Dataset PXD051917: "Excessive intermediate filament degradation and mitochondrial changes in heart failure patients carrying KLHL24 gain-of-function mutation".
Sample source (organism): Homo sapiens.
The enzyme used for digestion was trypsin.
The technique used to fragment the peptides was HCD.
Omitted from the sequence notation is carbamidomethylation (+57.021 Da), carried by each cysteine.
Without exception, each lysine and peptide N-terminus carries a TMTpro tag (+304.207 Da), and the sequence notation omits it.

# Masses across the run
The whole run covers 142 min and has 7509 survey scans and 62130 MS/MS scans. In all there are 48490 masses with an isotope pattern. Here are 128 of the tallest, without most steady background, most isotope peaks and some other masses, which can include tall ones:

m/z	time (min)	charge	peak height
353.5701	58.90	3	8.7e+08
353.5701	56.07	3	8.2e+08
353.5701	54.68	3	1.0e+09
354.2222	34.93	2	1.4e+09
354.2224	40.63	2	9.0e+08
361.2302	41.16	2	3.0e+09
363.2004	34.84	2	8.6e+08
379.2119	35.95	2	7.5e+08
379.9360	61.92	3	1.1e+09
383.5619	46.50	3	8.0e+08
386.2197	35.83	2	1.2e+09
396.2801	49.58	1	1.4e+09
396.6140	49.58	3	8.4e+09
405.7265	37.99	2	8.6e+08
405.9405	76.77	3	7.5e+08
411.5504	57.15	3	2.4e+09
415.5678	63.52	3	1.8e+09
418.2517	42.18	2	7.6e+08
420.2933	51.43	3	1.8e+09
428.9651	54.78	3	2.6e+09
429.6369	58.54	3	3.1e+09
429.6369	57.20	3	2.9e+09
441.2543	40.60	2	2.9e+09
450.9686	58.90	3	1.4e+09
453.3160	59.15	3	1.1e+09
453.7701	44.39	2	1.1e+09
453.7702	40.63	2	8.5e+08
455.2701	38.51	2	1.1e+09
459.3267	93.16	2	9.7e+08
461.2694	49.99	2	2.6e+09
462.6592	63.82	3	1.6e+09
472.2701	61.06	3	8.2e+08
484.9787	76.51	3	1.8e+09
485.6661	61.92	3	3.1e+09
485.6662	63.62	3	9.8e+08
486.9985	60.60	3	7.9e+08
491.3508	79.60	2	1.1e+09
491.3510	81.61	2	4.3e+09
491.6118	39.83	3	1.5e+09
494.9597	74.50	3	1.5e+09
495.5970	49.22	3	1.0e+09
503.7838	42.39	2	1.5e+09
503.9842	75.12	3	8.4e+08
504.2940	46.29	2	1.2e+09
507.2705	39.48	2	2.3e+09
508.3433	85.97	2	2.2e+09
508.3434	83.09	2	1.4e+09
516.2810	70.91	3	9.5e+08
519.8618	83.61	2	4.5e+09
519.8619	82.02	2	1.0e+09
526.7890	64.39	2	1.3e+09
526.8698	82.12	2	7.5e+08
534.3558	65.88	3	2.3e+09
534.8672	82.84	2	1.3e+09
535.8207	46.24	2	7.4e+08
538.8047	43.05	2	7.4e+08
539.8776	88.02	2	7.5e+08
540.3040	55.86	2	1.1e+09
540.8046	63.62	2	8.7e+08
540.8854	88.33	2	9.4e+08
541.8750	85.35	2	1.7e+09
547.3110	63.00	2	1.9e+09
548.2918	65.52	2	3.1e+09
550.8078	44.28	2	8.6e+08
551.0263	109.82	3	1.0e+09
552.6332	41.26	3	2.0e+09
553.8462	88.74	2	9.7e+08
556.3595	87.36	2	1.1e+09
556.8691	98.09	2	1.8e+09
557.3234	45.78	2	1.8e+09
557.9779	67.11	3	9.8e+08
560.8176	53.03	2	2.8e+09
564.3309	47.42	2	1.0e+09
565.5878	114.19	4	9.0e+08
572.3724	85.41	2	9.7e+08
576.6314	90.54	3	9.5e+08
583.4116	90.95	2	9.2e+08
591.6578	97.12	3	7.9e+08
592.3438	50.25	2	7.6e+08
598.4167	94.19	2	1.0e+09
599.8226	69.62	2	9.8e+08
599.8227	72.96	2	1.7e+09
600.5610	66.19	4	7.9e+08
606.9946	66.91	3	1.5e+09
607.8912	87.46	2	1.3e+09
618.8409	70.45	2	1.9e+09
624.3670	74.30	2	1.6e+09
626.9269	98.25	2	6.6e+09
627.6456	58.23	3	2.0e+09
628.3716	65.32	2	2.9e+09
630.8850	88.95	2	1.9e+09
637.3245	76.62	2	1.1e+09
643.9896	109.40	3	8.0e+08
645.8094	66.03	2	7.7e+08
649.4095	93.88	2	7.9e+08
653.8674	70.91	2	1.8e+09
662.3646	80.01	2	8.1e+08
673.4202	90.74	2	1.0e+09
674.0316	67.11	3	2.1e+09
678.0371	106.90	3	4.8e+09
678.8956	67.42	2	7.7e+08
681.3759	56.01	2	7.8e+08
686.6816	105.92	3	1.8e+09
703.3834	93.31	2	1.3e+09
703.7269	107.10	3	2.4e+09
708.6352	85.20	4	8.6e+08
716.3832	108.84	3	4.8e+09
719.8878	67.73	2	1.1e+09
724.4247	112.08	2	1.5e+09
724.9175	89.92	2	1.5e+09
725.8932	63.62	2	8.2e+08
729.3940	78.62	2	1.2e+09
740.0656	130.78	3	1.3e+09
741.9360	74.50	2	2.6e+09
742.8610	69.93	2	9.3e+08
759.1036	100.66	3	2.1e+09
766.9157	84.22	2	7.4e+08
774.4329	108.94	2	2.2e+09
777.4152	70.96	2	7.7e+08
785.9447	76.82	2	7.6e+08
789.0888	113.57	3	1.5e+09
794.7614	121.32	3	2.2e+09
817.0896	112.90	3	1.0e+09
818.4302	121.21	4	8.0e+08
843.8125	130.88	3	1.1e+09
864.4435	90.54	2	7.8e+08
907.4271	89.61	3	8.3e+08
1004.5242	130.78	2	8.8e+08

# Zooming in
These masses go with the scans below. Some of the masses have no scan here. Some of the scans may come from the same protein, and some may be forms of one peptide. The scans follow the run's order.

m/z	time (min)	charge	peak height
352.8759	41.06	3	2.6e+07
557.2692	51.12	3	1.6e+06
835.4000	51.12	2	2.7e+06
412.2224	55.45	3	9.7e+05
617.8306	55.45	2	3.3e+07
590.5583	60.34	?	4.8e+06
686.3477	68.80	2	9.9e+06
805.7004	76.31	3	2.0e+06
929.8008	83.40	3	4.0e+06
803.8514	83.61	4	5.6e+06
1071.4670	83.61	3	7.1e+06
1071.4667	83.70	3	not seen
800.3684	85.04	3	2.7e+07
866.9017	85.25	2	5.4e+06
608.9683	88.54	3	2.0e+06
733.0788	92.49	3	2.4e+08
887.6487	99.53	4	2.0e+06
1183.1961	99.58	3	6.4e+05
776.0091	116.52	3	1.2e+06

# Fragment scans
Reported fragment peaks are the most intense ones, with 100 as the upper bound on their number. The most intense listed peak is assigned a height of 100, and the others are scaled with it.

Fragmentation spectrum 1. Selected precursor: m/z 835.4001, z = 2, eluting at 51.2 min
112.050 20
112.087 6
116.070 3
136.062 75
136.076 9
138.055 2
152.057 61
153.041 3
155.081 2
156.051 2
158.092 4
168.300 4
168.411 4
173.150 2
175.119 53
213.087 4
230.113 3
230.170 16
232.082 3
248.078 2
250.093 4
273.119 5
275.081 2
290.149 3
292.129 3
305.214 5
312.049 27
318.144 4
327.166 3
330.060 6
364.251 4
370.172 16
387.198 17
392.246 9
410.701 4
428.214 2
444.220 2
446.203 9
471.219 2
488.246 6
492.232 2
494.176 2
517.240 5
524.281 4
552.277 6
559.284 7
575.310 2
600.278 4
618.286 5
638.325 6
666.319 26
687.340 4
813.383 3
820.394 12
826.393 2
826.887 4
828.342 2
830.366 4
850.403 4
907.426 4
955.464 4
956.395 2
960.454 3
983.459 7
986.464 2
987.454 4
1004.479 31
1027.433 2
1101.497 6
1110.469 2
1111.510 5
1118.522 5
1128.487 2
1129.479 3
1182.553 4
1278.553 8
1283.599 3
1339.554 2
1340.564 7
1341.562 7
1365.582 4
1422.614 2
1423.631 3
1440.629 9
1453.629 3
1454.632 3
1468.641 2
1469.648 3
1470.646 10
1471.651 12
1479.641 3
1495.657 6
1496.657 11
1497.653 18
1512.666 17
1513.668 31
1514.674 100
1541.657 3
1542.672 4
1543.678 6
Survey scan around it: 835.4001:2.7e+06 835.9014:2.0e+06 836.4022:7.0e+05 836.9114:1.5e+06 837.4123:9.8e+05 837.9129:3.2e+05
Interpretation: SCNPGYQATPDR
ID confidence: 99%
Alternative assignments: none in contention
Explained peaks: 112.09 Imm-R-NH3; 136.08 Imm-Y; 158.09 y1-NH3; 175.12 y1; 273.12 y2-NH3; 290.15 y2; 305.21 tag ion; 318.14 internal PGY; 364.25 a1; 370.17 y3-NH3; 387.20 y3; 392.25 b1; 446.20 internal PGYQ; 471.22 y4-NH3; 488.25 y4; 517.24 internal PGYQA; 524.28 a2; 552.28 b2; 559.28 y5; 618.29 internal PGYQAT; 638.33 a3; 666.32 b3; 687.34 y6; 820.39 b5; 826.39 prec-H2O^2; 826.89 prec-NH3^2; 850.40 y7; 907.43 y8; 955.46 a6; 983.46 b6; 986.46 y9-H2O; 987.45 y9-NH3; 1004.48 y9; 1101.50 y10-NH3; 1111.51 b7; 1118.52 y10; 1182.55 b8; 1278.55 y11; 1283.60 b9

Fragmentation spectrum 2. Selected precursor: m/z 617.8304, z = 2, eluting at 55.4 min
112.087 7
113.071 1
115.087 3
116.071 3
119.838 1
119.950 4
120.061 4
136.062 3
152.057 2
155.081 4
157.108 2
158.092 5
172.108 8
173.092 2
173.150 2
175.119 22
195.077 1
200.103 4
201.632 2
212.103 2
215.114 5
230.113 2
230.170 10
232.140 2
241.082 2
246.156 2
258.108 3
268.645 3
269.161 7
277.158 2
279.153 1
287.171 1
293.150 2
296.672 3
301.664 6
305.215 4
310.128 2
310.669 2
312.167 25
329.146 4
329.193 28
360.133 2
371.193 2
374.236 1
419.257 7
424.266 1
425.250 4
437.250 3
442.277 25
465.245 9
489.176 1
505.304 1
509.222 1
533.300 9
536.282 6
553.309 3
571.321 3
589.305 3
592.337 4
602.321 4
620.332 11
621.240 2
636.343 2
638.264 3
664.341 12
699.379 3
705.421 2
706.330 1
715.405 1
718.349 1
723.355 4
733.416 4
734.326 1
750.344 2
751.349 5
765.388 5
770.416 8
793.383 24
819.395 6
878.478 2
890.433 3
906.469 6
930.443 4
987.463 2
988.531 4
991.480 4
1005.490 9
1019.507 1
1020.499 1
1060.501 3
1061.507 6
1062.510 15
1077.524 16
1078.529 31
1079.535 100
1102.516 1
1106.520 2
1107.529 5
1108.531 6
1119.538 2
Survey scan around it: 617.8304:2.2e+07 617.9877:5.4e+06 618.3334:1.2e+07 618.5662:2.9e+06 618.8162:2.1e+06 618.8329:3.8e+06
Interpretation: CAQELPGR
ID confidence: 99%
Alternative assignments: none in contention
Explained peaks: 112.09 Imm-R-NH3; 157.11 y1-H2O; 158.09 y1-NH3; 175.12 y1; 215.11 y2-NH3; 232.14 y2; 277.16 y5-H2O^2; 305.22 tag ion; 312.17 y3-NH3; 329.15 internal AQE; 329.19 y3; 371.19 internal QEL; 424.27 y4-H2O; 425.25 y4-NH3; 437.25 a1; 442.28 y4; 465.25 b1; 536.28 b2; 553.31 y5-H2O; 571.32 y5; 636.34 a3; 664.34 b3; 699.38 y6; 765.39 a4; 770.42 y7; 793.38 b4; 878.48 a5; 906.47 b5
Probably mixed in: NNSLQTATENTQAR (3+, m/z 617.99): 246.16 y2; 533.30 b2; 589.31 y5; 620.33 b3; 718.35 y6; 733.42 b4; 819.40 y7; 890.43 y8; 991.48 y9; 1119.54 y10

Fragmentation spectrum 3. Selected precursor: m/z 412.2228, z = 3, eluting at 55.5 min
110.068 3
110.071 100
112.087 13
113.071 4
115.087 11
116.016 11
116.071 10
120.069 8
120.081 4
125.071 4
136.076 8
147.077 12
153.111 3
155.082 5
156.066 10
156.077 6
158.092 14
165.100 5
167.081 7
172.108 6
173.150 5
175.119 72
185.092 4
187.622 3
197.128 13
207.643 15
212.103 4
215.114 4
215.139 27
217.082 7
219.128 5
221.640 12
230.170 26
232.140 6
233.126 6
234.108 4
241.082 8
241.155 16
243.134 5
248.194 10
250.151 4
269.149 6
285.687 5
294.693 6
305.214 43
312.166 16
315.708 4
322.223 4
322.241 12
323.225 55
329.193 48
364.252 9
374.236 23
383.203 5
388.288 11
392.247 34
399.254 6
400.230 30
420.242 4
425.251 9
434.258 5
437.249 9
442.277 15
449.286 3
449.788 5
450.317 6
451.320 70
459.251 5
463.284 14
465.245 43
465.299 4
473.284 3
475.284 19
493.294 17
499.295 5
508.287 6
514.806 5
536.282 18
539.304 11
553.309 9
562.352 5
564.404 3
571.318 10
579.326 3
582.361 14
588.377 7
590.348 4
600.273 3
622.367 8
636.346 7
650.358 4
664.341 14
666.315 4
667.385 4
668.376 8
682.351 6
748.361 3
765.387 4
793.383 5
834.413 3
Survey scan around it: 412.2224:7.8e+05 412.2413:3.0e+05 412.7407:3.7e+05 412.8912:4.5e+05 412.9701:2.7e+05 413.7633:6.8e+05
The same neutral mass as scan 2, at another charge and at about the same time. Recurring here: that scan's b2, b3, b4, y1, y2, y3, y4 and y5.
Interpretation: CAQELPGR
ID confidence: 99%
Alternative assignments: none in contention
Explained peaks: 112.09 Imm-R-NH3; 158.09 y1-NH3; 165.10 y3^2; 175.12 y1; 215.11 y2-NH3; 221.64 y4^2; 232.14 y2; 305.21 tag ion; 312.17 y3-NH3; 329.19 y3; 425.25 y4-NH3; 437.25 a1; 442.28 y4; 465.25 b1; 508.29 a2; 536.28 b2; 553.31 y5-H2O; 571.32 y5; 636.35 a3; 664.34 b3; 682.35 y6-NH3; 765.39 a4; 793.38 b4

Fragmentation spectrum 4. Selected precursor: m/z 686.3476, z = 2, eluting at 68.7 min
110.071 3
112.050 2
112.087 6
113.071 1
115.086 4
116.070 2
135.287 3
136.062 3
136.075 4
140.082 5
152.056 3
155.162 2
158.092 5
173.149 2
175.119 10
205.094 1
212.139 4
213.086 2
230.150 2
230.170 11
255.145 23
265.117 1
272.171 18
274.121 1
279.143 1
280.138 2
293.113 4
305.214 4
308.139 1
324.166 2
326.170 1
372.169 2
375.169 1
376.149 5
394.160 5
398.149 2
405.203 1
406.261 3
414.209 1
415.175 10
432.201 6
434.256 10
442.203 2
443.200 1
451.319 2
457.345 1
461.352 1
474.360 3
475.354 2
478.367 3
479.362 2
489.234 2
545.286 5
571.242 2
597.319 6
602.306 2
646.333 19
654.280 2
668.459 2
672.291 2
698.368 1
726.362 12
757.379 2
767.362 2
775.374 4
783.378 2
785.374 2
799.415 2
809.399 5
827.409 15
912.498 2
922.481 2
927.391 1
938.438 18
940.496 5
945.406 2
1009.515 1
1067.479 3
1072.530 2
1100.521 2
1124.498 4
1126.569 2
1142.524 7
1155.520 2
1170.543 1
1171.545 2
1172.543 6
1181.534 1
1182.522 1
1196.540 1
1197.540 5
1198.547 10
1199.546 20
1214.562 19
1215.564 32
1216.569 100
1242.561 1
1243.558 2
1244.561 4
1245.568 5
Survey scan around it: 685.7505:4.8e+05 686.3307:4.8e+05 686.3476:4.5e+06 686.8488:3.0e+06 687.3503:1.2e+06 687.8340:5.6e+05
Interpretation: EYETLCPR
ID confidence: 99%
Alternative assignments: none in contention
Explained peaks: 112.09 Imm-R-NH3; 136.08 Imm-Y; 158.09 y1-NH3; 175.12 y1; 255.15 y2-NH3; 272.17 y2; 305.21 tag ion; 375.17 internal TLC; 376.15 internal YET-H2O; 394.16 internal YET; 406.26 a1; 415.18 y3-NH3; 432.20 y3; 434.26 b1; 545.29 y4; 597.32 b2; 646.33 y5; 698.37 a3; 726.36 b3; 775.37 y6; 799.42 a4; 809.40 b4-H2O; 827.41 b4; 912.50 a5; 922.48 b5-H2O; 938.44 y7; 940.50 b5; 1072.53 a6; 1100.52 b6

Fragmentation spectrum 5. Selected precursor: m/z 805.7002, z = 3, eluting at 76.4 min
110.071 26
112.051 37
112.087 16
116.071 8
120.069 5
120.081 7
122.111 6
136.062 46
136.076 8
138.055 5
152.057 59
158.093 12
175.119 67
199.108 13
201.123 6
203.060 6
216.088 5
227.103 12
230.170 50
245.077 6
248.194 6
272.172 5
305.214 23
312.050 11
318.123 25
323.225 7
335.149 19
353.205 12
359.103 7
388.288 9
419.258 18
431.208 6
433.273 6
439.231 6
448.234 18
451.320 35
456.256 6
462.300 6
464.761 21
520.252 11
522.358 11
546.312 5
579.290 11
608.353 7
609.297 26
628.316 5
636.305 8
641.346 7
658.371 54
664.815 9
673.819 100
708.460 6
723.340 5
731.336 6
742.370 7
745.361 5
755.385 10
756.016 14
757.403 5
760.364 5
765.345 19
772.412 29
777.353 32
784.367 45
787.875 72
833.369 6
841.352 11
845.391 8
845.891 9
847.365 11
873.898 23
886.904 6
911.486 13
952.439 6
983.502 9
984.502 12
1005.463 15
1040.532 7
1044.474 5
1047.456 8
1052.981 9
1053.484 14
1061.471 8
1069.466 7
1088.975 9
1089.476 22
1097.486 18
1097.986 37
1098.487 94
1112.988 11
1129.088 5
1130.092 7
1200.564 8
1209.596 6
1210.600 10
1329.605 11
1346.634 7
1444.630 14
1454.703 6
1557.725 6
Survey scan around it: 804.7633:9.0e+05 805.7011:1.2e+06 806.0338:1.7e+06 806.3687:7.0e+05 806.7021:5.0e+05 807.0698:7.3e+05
Interpretation: NCM[+15.9949]DIDECERNPLLCR
ID confidence: 99%
Alternative assignments: none in contention
Explained peaks: 112.09 Imm-R-NH3; 158.09 y1-NH3; 175.12 y1; 305.21 tag ion; 318.12 y2-NH3; 335.15 y2; 419.26 b1; 431.21 y3-NH3; 448.23 y3; 464.76 y7^2; 579.29 b2; 609.30 y9^2; 641.35 y5-NH3; 658.37 y5; 664.82 y10-H2O^2; 673.82 y10^2; 731.34 y11^2; 755.39 y6-NH3; 772.41 y6; 777.35 b4-CH4SO; 784.37 prec-CH4SO^3; 787.88 y12^2; 841.35 b4; 845.39 y13^2; 845.89 y13^2 13C; 911.49 y7-NH3; 1005.46 b6-CH4SO; 1040.53 y8-NH3; 1069.47 b6; 1200.56 y9-NH3; 1329.61 y10-NH3; 1346.63 y10; 1444.63 y11-NH3; 1557.73 y12-NH3

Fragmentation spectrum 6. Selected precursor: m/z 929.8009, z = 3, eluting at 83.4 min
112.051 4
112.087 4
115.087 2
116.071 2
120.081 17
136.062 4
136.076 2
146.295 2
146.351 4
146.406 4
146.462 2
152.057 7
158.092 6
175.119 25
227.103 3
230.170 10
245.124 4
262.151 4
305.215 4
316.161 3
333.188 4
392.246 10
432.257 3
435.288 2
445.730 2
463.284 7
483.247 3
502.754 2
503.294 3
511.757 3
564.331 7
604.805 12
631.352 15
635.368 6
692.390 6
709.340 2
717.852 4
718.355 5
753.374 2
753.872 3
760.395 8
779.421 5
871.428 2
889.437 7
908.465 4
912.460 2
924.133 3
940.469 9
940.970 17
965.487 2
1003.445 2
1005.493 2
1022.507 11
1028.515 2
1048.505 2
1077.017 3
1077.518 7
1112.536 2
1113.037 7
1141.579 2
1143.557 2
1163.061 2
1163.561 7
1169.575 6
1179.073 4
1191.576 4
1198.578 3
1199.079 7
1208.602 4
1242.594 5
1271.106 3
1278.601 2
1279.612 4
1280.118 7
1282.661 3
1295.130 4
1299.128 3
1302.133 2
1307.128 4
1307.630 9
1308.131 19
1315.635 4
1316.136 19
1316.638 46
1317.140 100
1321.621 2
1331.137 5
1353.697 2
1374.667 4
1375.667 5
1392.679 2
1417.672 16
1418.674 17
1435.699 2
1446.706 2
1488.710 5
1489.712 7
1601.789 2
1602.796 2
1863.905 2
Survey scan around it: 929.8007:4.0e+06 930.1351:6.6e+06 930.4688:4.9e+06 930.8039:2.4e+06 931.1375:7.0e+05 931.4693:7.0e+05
Interpretation: SATAGSEGGFLAPEYREEGAAVASR
ID confidence: 99%
Alternative assignments: none in contention
Explained peaks: 112.09 Imm-R-NH3; 120.08 Imm-F; 136.08 Imm-Y; 158.09 y1-NH3; 175.12 y1; 227.10 internal PE; 245.12 y2-NH3; 262.15 y2; 305.22 tag ion; 316.16 y3-NH3; 333.19 y3; 392.25 b1; 432.26 y4; 435.29 a2; 463.28 b2; 503.29 y5; 564.33 b3; 604.81 y11^2; 631.35 y7; 635.37 b4; 692.39 b5; 709.34 y13-NH3^2; 717.85 y13^2; 718.36 y13^2 13C; 753.37 y14^2; 753.87 y14^2 13C; 760.40 y8; 779.42 b6; 871.43 y9-H2O; 889.44 y9; 908.47 b7; 924.13 prec-NH3^3; 940.47 y18^2; 940.97 b16-H2O^2; 965.49 b8; 1005.49 b17-H2O^2; 1022.51 b9; 1028.52 y10-NH3; 1048.51 y20^2; 1077.02 y21^2; 1112.54 y22^2; 1141.58 a10; 1163.06 y23^2; 1169.58 b10; 1191.58 y11-NH3; 1198.58 y24^2; 1199.08 y24^2 13C; 1208.60 y11; 1282.66 b11; 1353.70 b12; 1417.67 y13-NH3; 1418.67 y13-NH3 13C; 1488.71 y14-NH3; 1489.71 y14-NH3 13C; 1601.79 y15-NH3; 1602.80 y15-NH3 13C

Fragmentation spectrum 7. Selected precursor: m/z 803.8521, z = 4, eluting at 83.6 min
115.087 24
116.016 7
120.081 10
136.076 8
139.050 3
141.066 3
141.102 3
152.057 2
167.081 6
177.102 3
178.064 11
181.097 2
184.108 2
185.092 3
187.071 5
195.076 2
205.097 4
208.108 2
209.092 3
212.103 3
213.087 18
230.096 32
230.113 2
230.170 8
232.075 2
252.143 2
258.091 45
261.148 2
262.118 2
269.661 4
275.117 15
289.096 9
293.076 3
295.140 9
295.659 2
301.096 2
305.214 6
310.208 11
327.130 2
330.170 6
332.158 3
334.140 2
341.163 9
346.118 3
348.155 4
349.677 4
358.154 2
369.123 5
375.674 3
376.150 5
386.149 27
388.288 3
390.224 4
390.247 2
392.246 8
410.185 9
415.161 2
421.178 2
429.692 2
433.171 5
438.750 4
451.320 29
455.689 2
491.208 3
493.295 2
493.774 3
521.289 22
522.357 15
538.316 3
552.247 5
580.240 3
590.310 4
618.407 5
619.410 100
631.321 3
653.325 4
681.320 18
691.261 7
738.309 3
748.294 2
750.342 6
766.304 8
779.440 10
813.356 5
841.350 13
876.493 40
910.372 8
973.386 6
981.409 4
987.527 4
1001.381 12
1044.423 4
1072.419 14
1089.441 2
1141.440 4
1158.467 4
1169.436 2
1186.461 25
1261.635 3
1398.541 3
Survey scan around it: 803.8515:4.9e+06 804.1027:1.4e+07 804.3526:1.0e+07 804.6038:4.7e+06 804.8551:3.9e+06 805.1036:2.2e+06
Interpretation: SECCCANPDYGFGEPCQPCPAK
ID confidence: 99%
Alternative assignments: none in contention
Explained peaks: 120.08 Imm-F; 136.08 Imm-Y; 177.10 internal GF-CO; 184.11 internal NP-CO; 185.09 internal PD-CO; 187.07 internal GE; 205.10 internal GF; 212.10 internal NP; 213.09 internal PD; 230.10 internal PC-CO; 232.08 internal CA; 258.09 internal PC; 262.12 internal GFG; 289.10 internal CQ; 305.21 tag ion; 310.21 y3^2; 327.13 internal NPD; 334.14 internal FGE; 346.12 internal CAN; 376.15 internal PDY; 386.15 internal PCQ; 390.22 y4^2; 392.25 b1; 433.17 internal PDYG; 438.75 y5^2; 451.32 y1; 493.30 a2; 521.29 b2; 522.36 y2; 580.24 internal PDYGF; 619.41 y3; 631.32 y8^2; 653.33 a3; 681.32 b3; 779.44 y4; 813.36 a4; 841.35 b4; 876.49 y5; 973.39 a5; 987.53 y6-NH3; 1001.38 b5; 1044.42 a6; 1072.42 b6; 1158.47 a7; 1169.44 b7-NH3; 1186.46 b7; 1261.64 y8; 1398.54 b9

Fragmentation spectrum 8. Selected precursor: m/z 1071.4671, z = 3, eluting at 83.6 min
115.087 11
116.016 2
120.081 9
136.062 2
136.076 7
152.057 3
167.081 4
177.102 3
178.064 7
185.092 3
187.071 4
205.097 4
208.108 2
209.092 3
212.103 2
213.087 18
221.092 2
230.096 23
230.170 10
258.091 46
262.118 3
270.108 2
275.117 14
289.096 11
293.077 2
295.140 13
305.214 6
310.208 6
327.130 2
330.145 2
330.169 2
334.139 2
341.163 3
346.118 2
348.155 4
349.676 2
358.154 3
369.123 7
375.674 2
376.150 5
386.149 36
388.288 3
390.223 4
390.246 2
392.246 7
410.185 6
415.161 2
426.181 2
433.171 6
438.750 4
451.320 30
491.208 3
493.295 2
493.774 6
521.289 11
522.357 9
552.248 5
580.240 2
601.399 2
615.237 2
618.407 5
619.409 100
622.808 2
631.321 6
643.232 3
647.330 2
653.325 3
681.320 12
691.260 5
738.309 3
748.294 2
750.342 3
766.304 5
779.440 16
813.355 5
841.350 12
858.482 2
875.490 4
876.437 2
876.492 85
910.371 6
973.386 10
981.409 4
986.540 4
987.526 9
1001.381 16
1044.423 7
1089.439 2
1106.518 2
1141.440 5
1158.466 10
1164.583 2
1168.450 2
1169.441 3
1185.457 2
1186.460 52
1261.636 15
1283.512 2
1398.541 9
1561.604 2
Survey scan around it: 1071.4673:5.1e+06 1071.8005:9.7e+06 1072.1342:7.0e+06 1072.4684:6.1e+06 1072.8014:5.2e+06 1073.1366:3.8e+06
The same neutral mass as scan 7, in a different charge state and at about the same time. The peaks in common include scan 7's y3, y3^2, y4, y4^2, y5, y5^2, y8 and y8^2.
Interpretation: SECCCANPDYGFGEPCQPCPAK
ID confidence: 99%
Alternative assignments: none in contention
Explained peaks: 120.08 Imm-F; 136.08 Imm-Y; 177.10 internal GF-CO; 185.09 internal PD-CO; 187.07 internal GE; 205.10 internal GF; 212.10 internal NP; 213.09 internal PD; 221.09 internal YG; 230.10 internal PC-CO; 258.09 internal PC; 262.12 internal GFG; 289.10 internal CQ; 305.21 tag ion; 310.21 y3^2; 327.13 internal NPD; 334.14 internal FGE; 346.12 internal CAN; 376.15 internal PDY; 386.15 internal PCQ; 390.22 y4^2; 392.25 b1; 426.18 internal PCPA; 433.17 internal PDYG; 438.75 y5^2; 451.32 y1; 493.30 a2; 521.29 b2; 522.36 y2; 580.24 internal PDYGF; 601.40 y3-H2O; 619.41 y3; 622.81 y8-NH3^2; 631.32 y8^2; 643.23 internal PCQPC; 653.33 a3; 681.32 b3; 779.44 y4; 813.36 a4; 841.35 b4; 876.49 y5; 973.39 a5; 987.53 y6-NH3; 1001.38 b5; 1106.52 y17^2; 1158.47 a7; 1164.58 y7; 1168.45 b7-H2O; 1169.44 b7-NH3; 1186.46 b7; 1261.64 y8; 1283.51 b8; 1398.54 b9; 1561.60 b10

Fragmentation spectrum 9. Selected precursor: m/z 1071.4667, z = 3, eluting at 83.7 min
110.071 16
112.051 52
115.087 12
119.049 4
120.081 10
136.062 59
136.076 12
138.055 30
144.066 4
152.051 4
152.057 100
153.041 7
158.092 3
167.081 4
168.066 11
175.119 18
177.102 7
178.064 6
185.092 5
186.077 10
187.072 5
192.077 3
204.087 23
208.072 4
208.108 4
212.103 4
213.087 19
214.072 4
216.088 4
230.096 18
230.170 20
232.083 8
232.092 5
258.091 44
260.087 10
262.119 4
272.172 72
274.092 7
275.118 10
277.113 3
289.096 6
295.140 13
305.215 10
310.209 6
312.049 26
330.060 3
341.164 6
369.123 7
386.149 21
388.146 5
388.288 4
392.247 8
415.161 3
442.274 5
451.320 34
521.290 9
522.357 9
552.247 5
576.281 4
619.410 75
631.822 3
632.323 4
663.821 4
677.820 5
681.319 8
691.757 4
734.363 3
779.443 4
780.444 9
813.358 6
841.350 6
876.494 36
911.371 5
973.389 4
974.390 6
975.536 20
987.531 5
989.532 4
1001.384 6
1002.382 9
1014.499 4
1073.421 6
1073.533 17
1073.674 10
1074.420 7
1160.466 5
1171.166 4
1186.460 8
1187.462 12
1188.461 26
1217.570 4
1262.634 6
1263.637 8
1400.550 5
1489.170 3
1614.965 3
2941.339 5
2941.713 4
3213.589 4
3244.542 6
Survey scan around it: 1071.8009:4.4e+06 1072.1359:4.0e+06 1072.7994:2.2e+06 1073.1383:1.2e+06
Same neutral mass as scan 7, in a different charge state and at about the same time. The peaks in common include that scan's b5, b7, y1, y2, y3, y3^2, y4 and y5.
Interpretation: SECCCANPDYGFGEPCQPCPAK
ID confidence: 99%
Alternative assignments: none in contention
Explained peaks: 120.08 Imm-F; 136.08 Imm-Y; 305.22 tag ion; 310.21 y3^2; 392.25 b1; 451.32 y1; 521.29 b2; 522.36 y2; 619.41 y3; 681.32 b3; 779.44 y4; 813.36 a4; 841.35 b4; 876.49 y5; 973.39 a5; 987.53 y6-NH3; 1001.38 b5; 1186.46 b7; 1187.46 b7 13C

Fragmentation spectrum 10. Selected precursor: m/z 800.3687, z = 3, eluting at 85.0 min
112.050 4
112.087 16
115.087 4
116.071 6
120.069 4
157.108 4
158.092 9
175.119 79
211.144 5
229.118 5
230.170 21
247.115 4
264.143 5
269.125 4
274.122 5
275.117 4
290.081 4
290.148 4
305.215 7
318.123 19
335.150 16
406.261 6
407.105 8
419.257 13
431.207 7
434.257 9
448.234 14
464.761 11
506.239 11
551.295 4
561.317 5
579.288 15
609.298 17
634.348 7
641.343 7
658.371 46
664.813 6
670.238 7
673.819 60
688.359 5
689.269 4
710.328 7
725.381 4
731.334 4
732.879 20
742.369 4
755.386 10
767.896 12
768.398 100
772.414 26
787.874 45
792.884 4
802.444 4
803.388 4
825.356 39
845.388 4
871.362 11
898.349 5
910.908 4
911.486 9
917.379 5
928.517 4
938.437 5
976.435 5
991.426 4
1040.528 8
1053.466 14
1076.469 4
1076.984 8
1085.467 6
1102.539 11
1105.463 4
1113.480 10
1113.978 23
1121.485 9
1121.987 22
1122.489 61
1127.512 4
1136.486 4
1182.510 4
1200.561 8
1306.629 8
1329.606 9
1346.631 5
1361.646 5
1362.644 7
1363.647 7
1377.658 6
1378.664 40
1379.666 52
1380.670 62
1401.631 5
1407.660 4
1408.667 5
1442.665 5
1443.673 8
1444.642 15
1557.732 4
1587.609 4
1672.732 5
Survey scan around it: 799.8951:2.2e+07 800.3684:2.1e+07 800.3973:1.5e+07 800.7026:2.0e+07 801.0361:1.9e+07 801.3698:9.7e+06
Relative to scan 5, the neutral mass is about 15.99 Da lighter. The peaks in common include scan 5's y6, y7^2, y9^2, y10, y10^2, y11^2, y12^2 and y13^2. Moved by the same mass: that scan's b4 to 825.36, b6 to 1053.47.
Interpretation: NCMDIDECERNPLLCR
ID confidence: 99%
Alternative assignments: none in contention
Explained peaks: 112.09 Imm-R-NH3; 157.11 y1-H2O; 158.09 y1-NH3; 175.12 y1; 211.14 internal PL; 229.12 internal DI; 274.12 internal LC; 290.08 internal EC; 305.22 tag ion; 318.12 y2-NH3; 335.15 y2; 407.11 internal CMD; 419.26 b1; 431.21 y3-NH3; 448.23 y3; 464.76 y7^2; 551.30 a2; 561.32 y4; 579.29 b2; 609.30 y9^2; 641.34 y5-NH3; 658.37 y5; 664.81 y10-H2O^2; 673.82 y10^2; 710.33 b3; 731.33 y11^2; 755.39 y6-NH3; 772.41 y6; 787.87 y12^2; 825.36 b4; 845.39 y13^2; 871.36 b11^2; 910.91 y14^2; 911.49 y7-NH3; 928.52 y7; 938.44 b5; 976.44 b13^2; 1040.53 y8-NH3; 1053.47 b6; 1182.51 b7; 1200.56 y9-NH3; 1329.61 y10-NH3; 1346.63 y10; 1444.64 y11-NH3; 1672.73 y13-NH3

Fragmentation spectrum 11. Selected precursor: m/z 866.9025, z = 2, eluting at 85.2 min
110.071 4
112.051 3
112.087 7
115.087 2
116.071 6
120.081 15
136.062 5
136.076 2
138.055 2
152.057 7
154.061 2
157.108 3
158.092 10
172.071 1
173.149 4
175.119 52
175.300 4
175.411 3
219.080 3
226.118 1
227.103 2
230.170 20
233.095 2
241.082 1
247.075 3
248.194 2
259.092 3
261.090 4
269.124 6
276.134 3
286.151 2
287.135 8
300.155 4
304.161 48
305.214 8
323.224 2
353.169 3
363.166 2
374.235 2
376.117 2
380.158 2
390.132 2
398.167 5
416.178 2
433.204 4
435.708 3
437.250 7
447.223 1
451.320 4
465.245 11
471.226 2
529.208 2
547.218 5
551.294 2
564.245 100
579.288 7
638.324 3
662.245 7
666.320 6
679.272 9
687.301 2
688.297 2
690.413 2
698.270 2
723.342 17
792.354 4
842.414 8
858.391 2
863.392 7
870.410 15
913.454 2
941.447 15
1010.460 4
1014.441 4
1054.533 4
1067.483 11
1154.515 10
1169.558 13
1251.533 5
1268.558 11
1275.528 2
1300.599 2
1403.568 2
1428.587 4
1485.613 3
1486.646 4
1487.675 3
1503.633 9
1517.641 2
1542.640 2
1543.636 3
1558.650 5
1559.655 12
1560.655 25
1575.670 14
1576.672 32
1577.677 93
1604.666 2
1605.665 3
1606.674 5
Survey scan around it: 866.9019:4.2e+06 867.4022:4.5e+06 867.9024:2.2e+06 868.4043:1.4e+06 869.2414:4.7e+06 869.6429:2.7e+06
Interpretation: CNSGFALDMEER
ID confidence: 99%
Alternative assignments: none in contention
Explained peaks: 112.09 Imm-R-NH3; 120.08 Imm-F; 157.11 y1-H2O; 158.09 y1-NH3; 175.12 y1; 219.08 internal DM-CO; 233.10 internal ME-CO; 241.08 internal EE-H2O; 247.08 internal DM; 259.09 internal EE; 261.09 internal ME; 276.13 internal GFA; 286.15 y2-H2O; 287.14 y2-NH3; 300.16 internal ALD; 304.16 y2; 305.21 tag ion; 363.17 internal SGFA; 376.12 internal DME; 390.13 internal MEE; 416.18 y3-NH3; 433.20 y3; 437.25 a1; 447.22 internal FALD; 465.25 b1; 547.22 y4-NH3; 551.29 a2; 564.25 y4; 579.29 b2; 638.32 a3; 662.25 y5-NH3; 666.32 b3; 679.27 y5; 723.34 b4; 792.35 y6; 842.41 a5; 858.39 prec-NH3^2; 863.39 y7; 870.41 b5; 913.45 a6; 941.45 b6; 1010.46 y8; 1054.53 b7; 1067.48 y9; 1154.52 y10; 1169.56 b8; 1251.53 y11-NH3; 1268.56 y11; 1300.60 b9

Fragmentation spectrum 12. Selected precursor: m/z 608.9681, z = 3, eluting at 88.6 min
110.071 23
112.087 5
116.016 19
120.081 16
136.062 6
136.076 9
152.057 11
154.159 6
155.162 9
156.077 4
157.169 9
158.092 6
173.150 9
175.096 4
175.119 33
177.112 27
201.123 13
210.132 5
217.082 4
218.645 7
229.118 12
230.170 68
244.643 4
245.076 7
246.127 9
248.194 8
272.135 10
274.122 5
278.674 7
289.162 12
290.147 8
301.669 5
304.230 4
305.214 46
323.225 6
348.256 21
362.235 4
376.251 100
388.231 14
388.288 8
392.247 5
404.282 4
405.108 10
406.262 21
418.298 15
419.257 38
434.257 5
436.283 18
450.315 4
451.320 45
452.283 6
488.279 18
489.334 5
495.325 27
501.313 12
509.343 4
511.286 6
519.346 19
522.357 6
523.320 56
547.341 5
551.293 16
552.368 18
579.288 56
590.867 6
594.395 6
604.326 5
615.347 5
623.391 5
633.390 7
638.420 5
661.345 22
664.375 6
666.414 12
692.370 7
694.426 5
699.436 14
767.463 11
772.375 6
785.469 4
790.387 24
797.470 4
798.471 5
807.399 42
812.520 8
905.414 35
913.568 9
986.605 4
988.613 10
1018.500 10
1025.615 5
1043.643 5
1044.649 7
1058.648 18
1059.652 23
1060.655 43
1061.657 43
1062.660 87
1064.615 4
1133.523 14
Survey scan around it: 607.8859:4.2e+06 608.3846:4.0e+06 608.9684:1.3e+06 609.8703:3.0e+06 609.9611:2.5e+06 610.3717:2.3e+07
Interpretation: NCIDIDECLVNR
ID confidence: 99%
Alternative assignments: none in contention
Explained peaks: 112.09 Imm-R-NH3; 158.09 y1-NH3; 175.12 y1; 272.14 y2-NH3; 289.16 y2; 305.21 tag ion; 388.23 y3; 405.11 internal DEC; 419.26 b1; 501.31 y4; 551.29 a2; 579.29 b2; 661.35 y5; 664.38 a3; 692.37 b3; 772.38 y6-H2O; 790.39 y6; 807.40 b4; 905.41 y7; 1018.50 y8; 1133.52 y9

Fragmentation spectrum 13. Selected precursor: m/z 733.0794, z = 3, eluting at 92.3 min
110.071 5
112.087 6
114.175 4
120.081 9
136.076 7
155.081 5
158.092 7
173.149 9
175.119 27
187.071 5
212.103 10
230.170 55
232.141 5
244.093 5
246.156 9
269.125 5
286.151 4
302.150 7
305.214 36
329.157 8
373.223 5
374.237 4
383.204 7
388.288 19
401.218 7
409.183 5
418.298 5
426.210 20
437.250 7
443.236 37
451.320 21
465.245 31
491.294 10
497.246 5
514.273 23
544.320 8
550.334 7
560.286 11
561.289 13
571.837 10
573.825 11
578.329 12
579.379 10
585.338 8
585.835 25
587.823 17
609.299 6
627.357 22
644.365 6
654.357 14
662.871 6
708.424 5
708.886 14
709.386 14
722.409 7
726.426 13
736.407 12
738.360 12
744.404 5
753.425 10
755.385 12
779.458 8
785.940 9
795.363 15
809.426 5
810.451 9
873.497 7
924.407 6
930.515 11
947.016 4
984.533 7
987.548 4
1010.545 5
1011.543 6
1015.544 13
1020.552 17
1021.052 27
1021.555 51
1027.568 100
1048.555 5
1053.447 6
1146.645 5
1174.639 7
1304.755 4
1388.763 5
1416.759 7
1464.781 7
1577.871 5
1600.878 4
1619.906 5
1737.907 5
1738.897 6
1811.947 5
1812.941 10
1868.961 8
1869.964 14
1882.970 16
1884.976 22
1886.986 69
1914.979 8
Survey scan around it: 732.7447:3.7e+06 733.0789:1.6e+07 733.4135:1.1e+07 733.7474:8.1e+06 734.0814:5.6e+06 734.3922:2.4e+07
Interpretation: CICKPGFVLAPNGR
ID confidence: 99%
Alternative assignments: none in contention
Explained peaks: 112.09 Imm-R-NH3; 120.08 Imm-F; 158.09 y1-NH3; 175.12 y1; 232.14 y2; 269.13 internal PNG; 302.15 internal PGF; 305.21 tag ion; 329.16 y3-NH3; 401.22 internal PGFV; 426.21 y4-NH3; 437.25 y8^2; 443.24 y4; 465.25 b1; 497.25 y5-NH3; 514.27 y5; 550.33 a2; 578.33 b2; 585.34 internal PGFVLA; 585.84 b4^2; 627.36 y6; 654.36 b6-NH3^2; 662.87 b6^2; 726.43 y7; 736.41 b7^2; 738.36 b3; 785.94 b8^2; 810.45 y12^2; 873.50 y8; 930.52 y9; 1010.55 y10-NH3; 1011.54 y10-NH3 13C; 1027.57 y10; 1619.91 y12

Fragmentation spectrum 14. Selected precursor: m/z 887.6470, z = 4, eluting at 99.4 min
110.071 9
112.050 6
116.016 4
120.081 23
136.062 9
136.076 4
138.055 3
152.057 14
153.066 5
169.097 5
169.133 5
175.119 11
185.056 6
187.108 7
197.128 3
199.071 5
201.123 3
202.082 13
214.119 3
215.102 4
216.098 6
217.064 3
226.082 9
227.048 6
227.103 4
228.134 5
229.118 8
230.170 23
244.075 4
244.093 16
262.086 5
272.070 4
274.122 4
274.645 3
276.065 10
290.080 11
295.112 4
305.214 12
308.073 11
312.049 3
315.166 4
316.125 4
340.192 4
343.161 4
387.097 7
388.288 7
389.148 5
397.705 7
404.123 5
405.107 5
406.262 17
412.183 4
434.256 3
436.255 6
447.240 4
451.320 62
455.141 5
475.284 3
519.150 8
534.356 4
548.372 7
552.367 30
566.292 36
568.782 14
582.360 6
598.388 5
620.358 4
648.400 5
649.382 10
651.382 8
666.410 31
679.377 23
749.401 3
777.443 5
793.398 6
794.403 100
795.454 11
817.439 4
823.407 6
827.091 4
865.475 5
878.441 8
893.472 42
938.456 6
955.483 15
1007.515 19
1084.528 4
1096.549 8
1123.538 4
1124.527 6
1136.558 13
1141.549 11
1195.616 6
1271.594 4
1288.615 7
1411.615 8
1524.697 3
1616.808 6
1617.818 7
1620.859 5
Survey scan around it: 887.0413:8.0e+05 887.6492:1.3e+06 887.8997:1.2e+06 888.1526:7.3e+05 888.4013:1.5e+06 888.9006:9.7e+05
Interpretation: TCIDVNECDLNSNICM[+15.9949]FGECENTK
ID confidence: 99%
Alternative assignments: none in contention
Explained peaks: 120.08 Imm-F; 187.11 internal DV-CO; 201.12 internal ID-CO; 202.08 internal NS; 214.12 internal VN; 215.10 internal DV; 216.10 internal NT; 226.08 internal NE-H2O; 228.13 internal LN; 229.12 internal ID; 244.09 internal NE; 262.09 internal EC-CO; 272.07 internal EC-H2O; 274.12 internal CI; 276.07 internal CD; 290.08 internal EC; 295.11 internal M[+15.9949]F; 305.21 tag ion; 308.07 internal CM[+15.9949]; 315.17 internal LNS; 316.13 internal NSN; 343.16 internal VNE; 387.10 internal ECD-H2O; 389.15 internal CID; 404.12 internal NEC; 405.11 internal ECD; 406.26 b1; 451.32 y1; 455.14 internal CM[+15.9949]F; 519.15 internal NECD; 534.36 y2-H2O; 552.37 y2; 566.29 b2; 648.40 y3-H2O; 649.38 y3-NH3; 651.38 a3; 666.41 y3; 679.38 b3; 777.44 y4-H2O; 794.40 b4; 795.45 y4; 865.48 a5; 893.47 b5; 938.46 y5-NH3; 955.48 y5; 1007.52 b6; 1084.53 y6; 1123.54 y7-H2O; 1124.53 y7-NH3; 1136.56 b7; 1141.55 y7; 1271.59 y8-NH3; 1288.62 y8; 1411.62 b9; 1524.70 b10

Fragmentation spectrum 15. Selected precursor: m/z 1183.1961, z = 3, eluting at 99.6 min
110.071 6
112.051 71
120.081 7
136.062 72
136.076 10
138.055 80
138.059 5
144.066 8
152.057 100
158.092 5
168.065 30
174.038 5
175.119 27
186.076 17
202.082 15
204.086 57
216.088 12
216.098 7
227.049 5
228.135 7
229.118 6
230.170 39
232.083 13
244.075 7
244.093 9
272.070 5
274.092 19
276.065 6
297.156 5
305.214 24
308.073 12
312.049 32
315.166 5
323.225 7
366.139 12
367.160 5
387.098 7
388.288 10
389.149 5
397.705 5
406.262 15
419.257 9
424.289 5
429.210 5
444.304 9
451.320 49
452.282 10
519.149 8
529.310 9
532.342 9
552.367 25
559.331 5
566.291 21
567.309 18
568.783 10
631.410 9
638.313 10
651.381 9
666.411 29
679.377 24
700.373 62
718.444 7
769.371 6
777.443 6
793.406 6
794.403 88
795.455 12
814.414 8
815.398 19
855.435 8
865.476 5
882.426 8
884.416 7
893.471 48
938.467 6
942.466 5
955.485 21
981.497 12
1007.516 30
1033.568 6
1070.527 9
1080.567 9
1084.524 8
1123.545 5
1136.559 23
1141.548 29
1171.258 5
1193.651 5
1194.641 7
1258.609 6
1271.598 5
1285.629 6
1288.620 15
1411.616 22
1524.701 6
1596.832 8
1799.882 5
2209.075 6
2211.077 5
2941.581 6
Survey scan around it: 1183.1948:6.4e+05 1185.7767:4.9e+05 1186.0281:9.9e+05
The same neutral mass as scan 14, at another charge and at about the same time. The peaks in common include that scan's y1, y2, y3, y4, y5, y6, y7 and y8.
Interpretation: TCIDVNECDLNSNICM[+15.9949]FGECENTK
ID confidence: 99%
Alternative assignments: none in contention
Explained peaks: 120.08 Imm-F; 297.16 internal LNS-H2O; 305.21 tag ion; 315.17 internal LNS; 389.15 internal CID; 406.26 b1; 429.21 internal LNSN; 451.32 y1; 519.15 internal NECD; 552.37 y2; 566.29 b2; 651.38 a3; 666.41 y3; 679.38 b3; 777.44 y4-H2O; 794.40 b4; 795.46 y4; 865.48 a5; 893.47 b5; 955.49 y5; 1007.52 b6; 1084.52 y6; 1123.55 y7-H2O; 1136.56 b7; 1141.55 y7; 1271.60 y8-NH3; 1288.62 y8; 1411.62 b9; 1524.70 b10

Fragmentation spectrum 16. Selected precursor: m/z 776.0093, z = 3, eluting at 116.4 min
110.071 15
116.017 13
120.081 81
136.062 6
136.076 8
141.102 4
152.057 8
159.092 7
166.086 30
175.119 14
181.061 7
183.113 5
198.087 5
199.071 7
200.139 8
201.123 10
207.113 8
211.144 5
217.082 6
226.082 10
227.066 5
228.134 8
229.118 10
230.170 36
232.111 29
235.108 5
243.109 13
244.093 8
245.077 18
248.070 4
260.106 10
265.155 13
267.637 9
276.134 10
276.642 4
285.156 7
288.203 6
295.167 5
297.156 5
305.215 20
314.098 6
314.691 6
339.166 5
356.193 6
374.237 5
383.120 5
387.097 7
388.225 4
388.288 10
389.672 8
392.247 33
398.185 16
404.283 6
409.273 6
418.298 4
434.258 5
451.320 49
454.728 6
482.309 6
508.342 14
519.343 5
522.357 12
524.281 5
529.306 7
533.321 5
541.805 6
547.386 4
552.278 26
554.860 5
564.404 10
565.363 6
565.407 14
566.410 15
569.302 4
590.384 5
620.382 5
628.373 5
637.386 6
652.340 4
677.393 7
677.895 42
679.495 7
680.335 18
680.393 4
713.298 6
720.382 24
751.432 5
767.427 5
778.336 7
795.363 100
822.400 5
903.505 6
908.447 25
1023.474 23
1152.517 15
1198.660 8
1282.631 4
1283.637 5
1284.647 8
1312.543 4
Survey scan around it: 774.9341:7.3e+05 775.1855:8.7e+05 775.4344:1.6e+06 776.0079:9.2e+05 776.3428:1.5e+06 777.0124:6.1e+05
Interpretation: SCQDIDECSFQNICVF
ID confidence: 99%
Alternative assignments: none in contention
Explained peaks: 120.08 Imm-F; 166.09 y1; 265.16 y2; 305.22 tag ion; 356.19 internal QNI; 392.25 b1; 524.28 a2; 552.28 b2; 652.34 a3; 680.34 b3; 778.34 b4-NH3; 795.36 b4; 908.45 b5; 1023.47 b6; 1152.52 b7; 1312.54 b8

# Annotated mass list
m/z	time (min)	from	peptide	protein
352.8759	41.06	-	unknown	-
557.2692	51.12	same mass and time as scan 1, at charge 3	SCNPGYQATPDR	FBN2
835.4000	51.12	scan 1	SCNPGYQATPDR	FBN2
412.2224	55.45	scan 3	CAQELPGR	FBN2
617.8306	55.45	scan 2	CAQELPGR	FBN2
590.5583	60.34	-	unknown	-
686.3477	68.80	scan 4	EYETLCPR	FBN2
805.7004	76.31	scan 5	NCM[+15.9949]DIDECERNPLLCR	FBN2
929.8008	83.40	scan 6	SATAGSEGGFLAPEYREEGAAVASR	FBN2
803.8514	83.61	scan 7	SECCCANPDYGFGEPCQPCPAK	FBN2
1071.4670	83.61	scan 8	SECCCANPDYGFGEPCQPCPAK	FBN2
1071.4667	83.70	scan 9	SECCCANPDYGFGEPCQPCPAK	FBN2
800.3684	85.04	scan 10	NCMDIDECERNPLLCR	FBN2
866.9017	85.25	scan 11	CNSGFALDMEER	FBN2
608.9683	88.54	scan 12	NCIDIDECLVNR	FBN2
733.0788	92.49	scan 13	CICKPGFVLAPNGR	FBN2
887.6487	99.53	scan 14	TCIDVNECDLNSNICM[+15.9949]FGECENTK	FBN2
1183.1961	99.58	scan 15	TCIDVNECDLNSNICM[+15.9949]FGECENTK	FBN2
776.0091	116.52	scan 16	SCQDIDECSFQNICVF	FBN2

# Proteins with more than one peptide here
- Scans 1, 2, 3, 4, 5, 6, 7, 8, 9, 10, 11, 12, 13, 14, 15 and 16: 11 peptides of Fibrillin-2 (FBN2, P35556). These scans cover residues 49-73, 375-382, 641-654, 726-747, 807-818, 1047-1054, 1100-1111, 1155-1170, 1226-1237, 1322-1345 and 1488-1503 of its 2912 residues.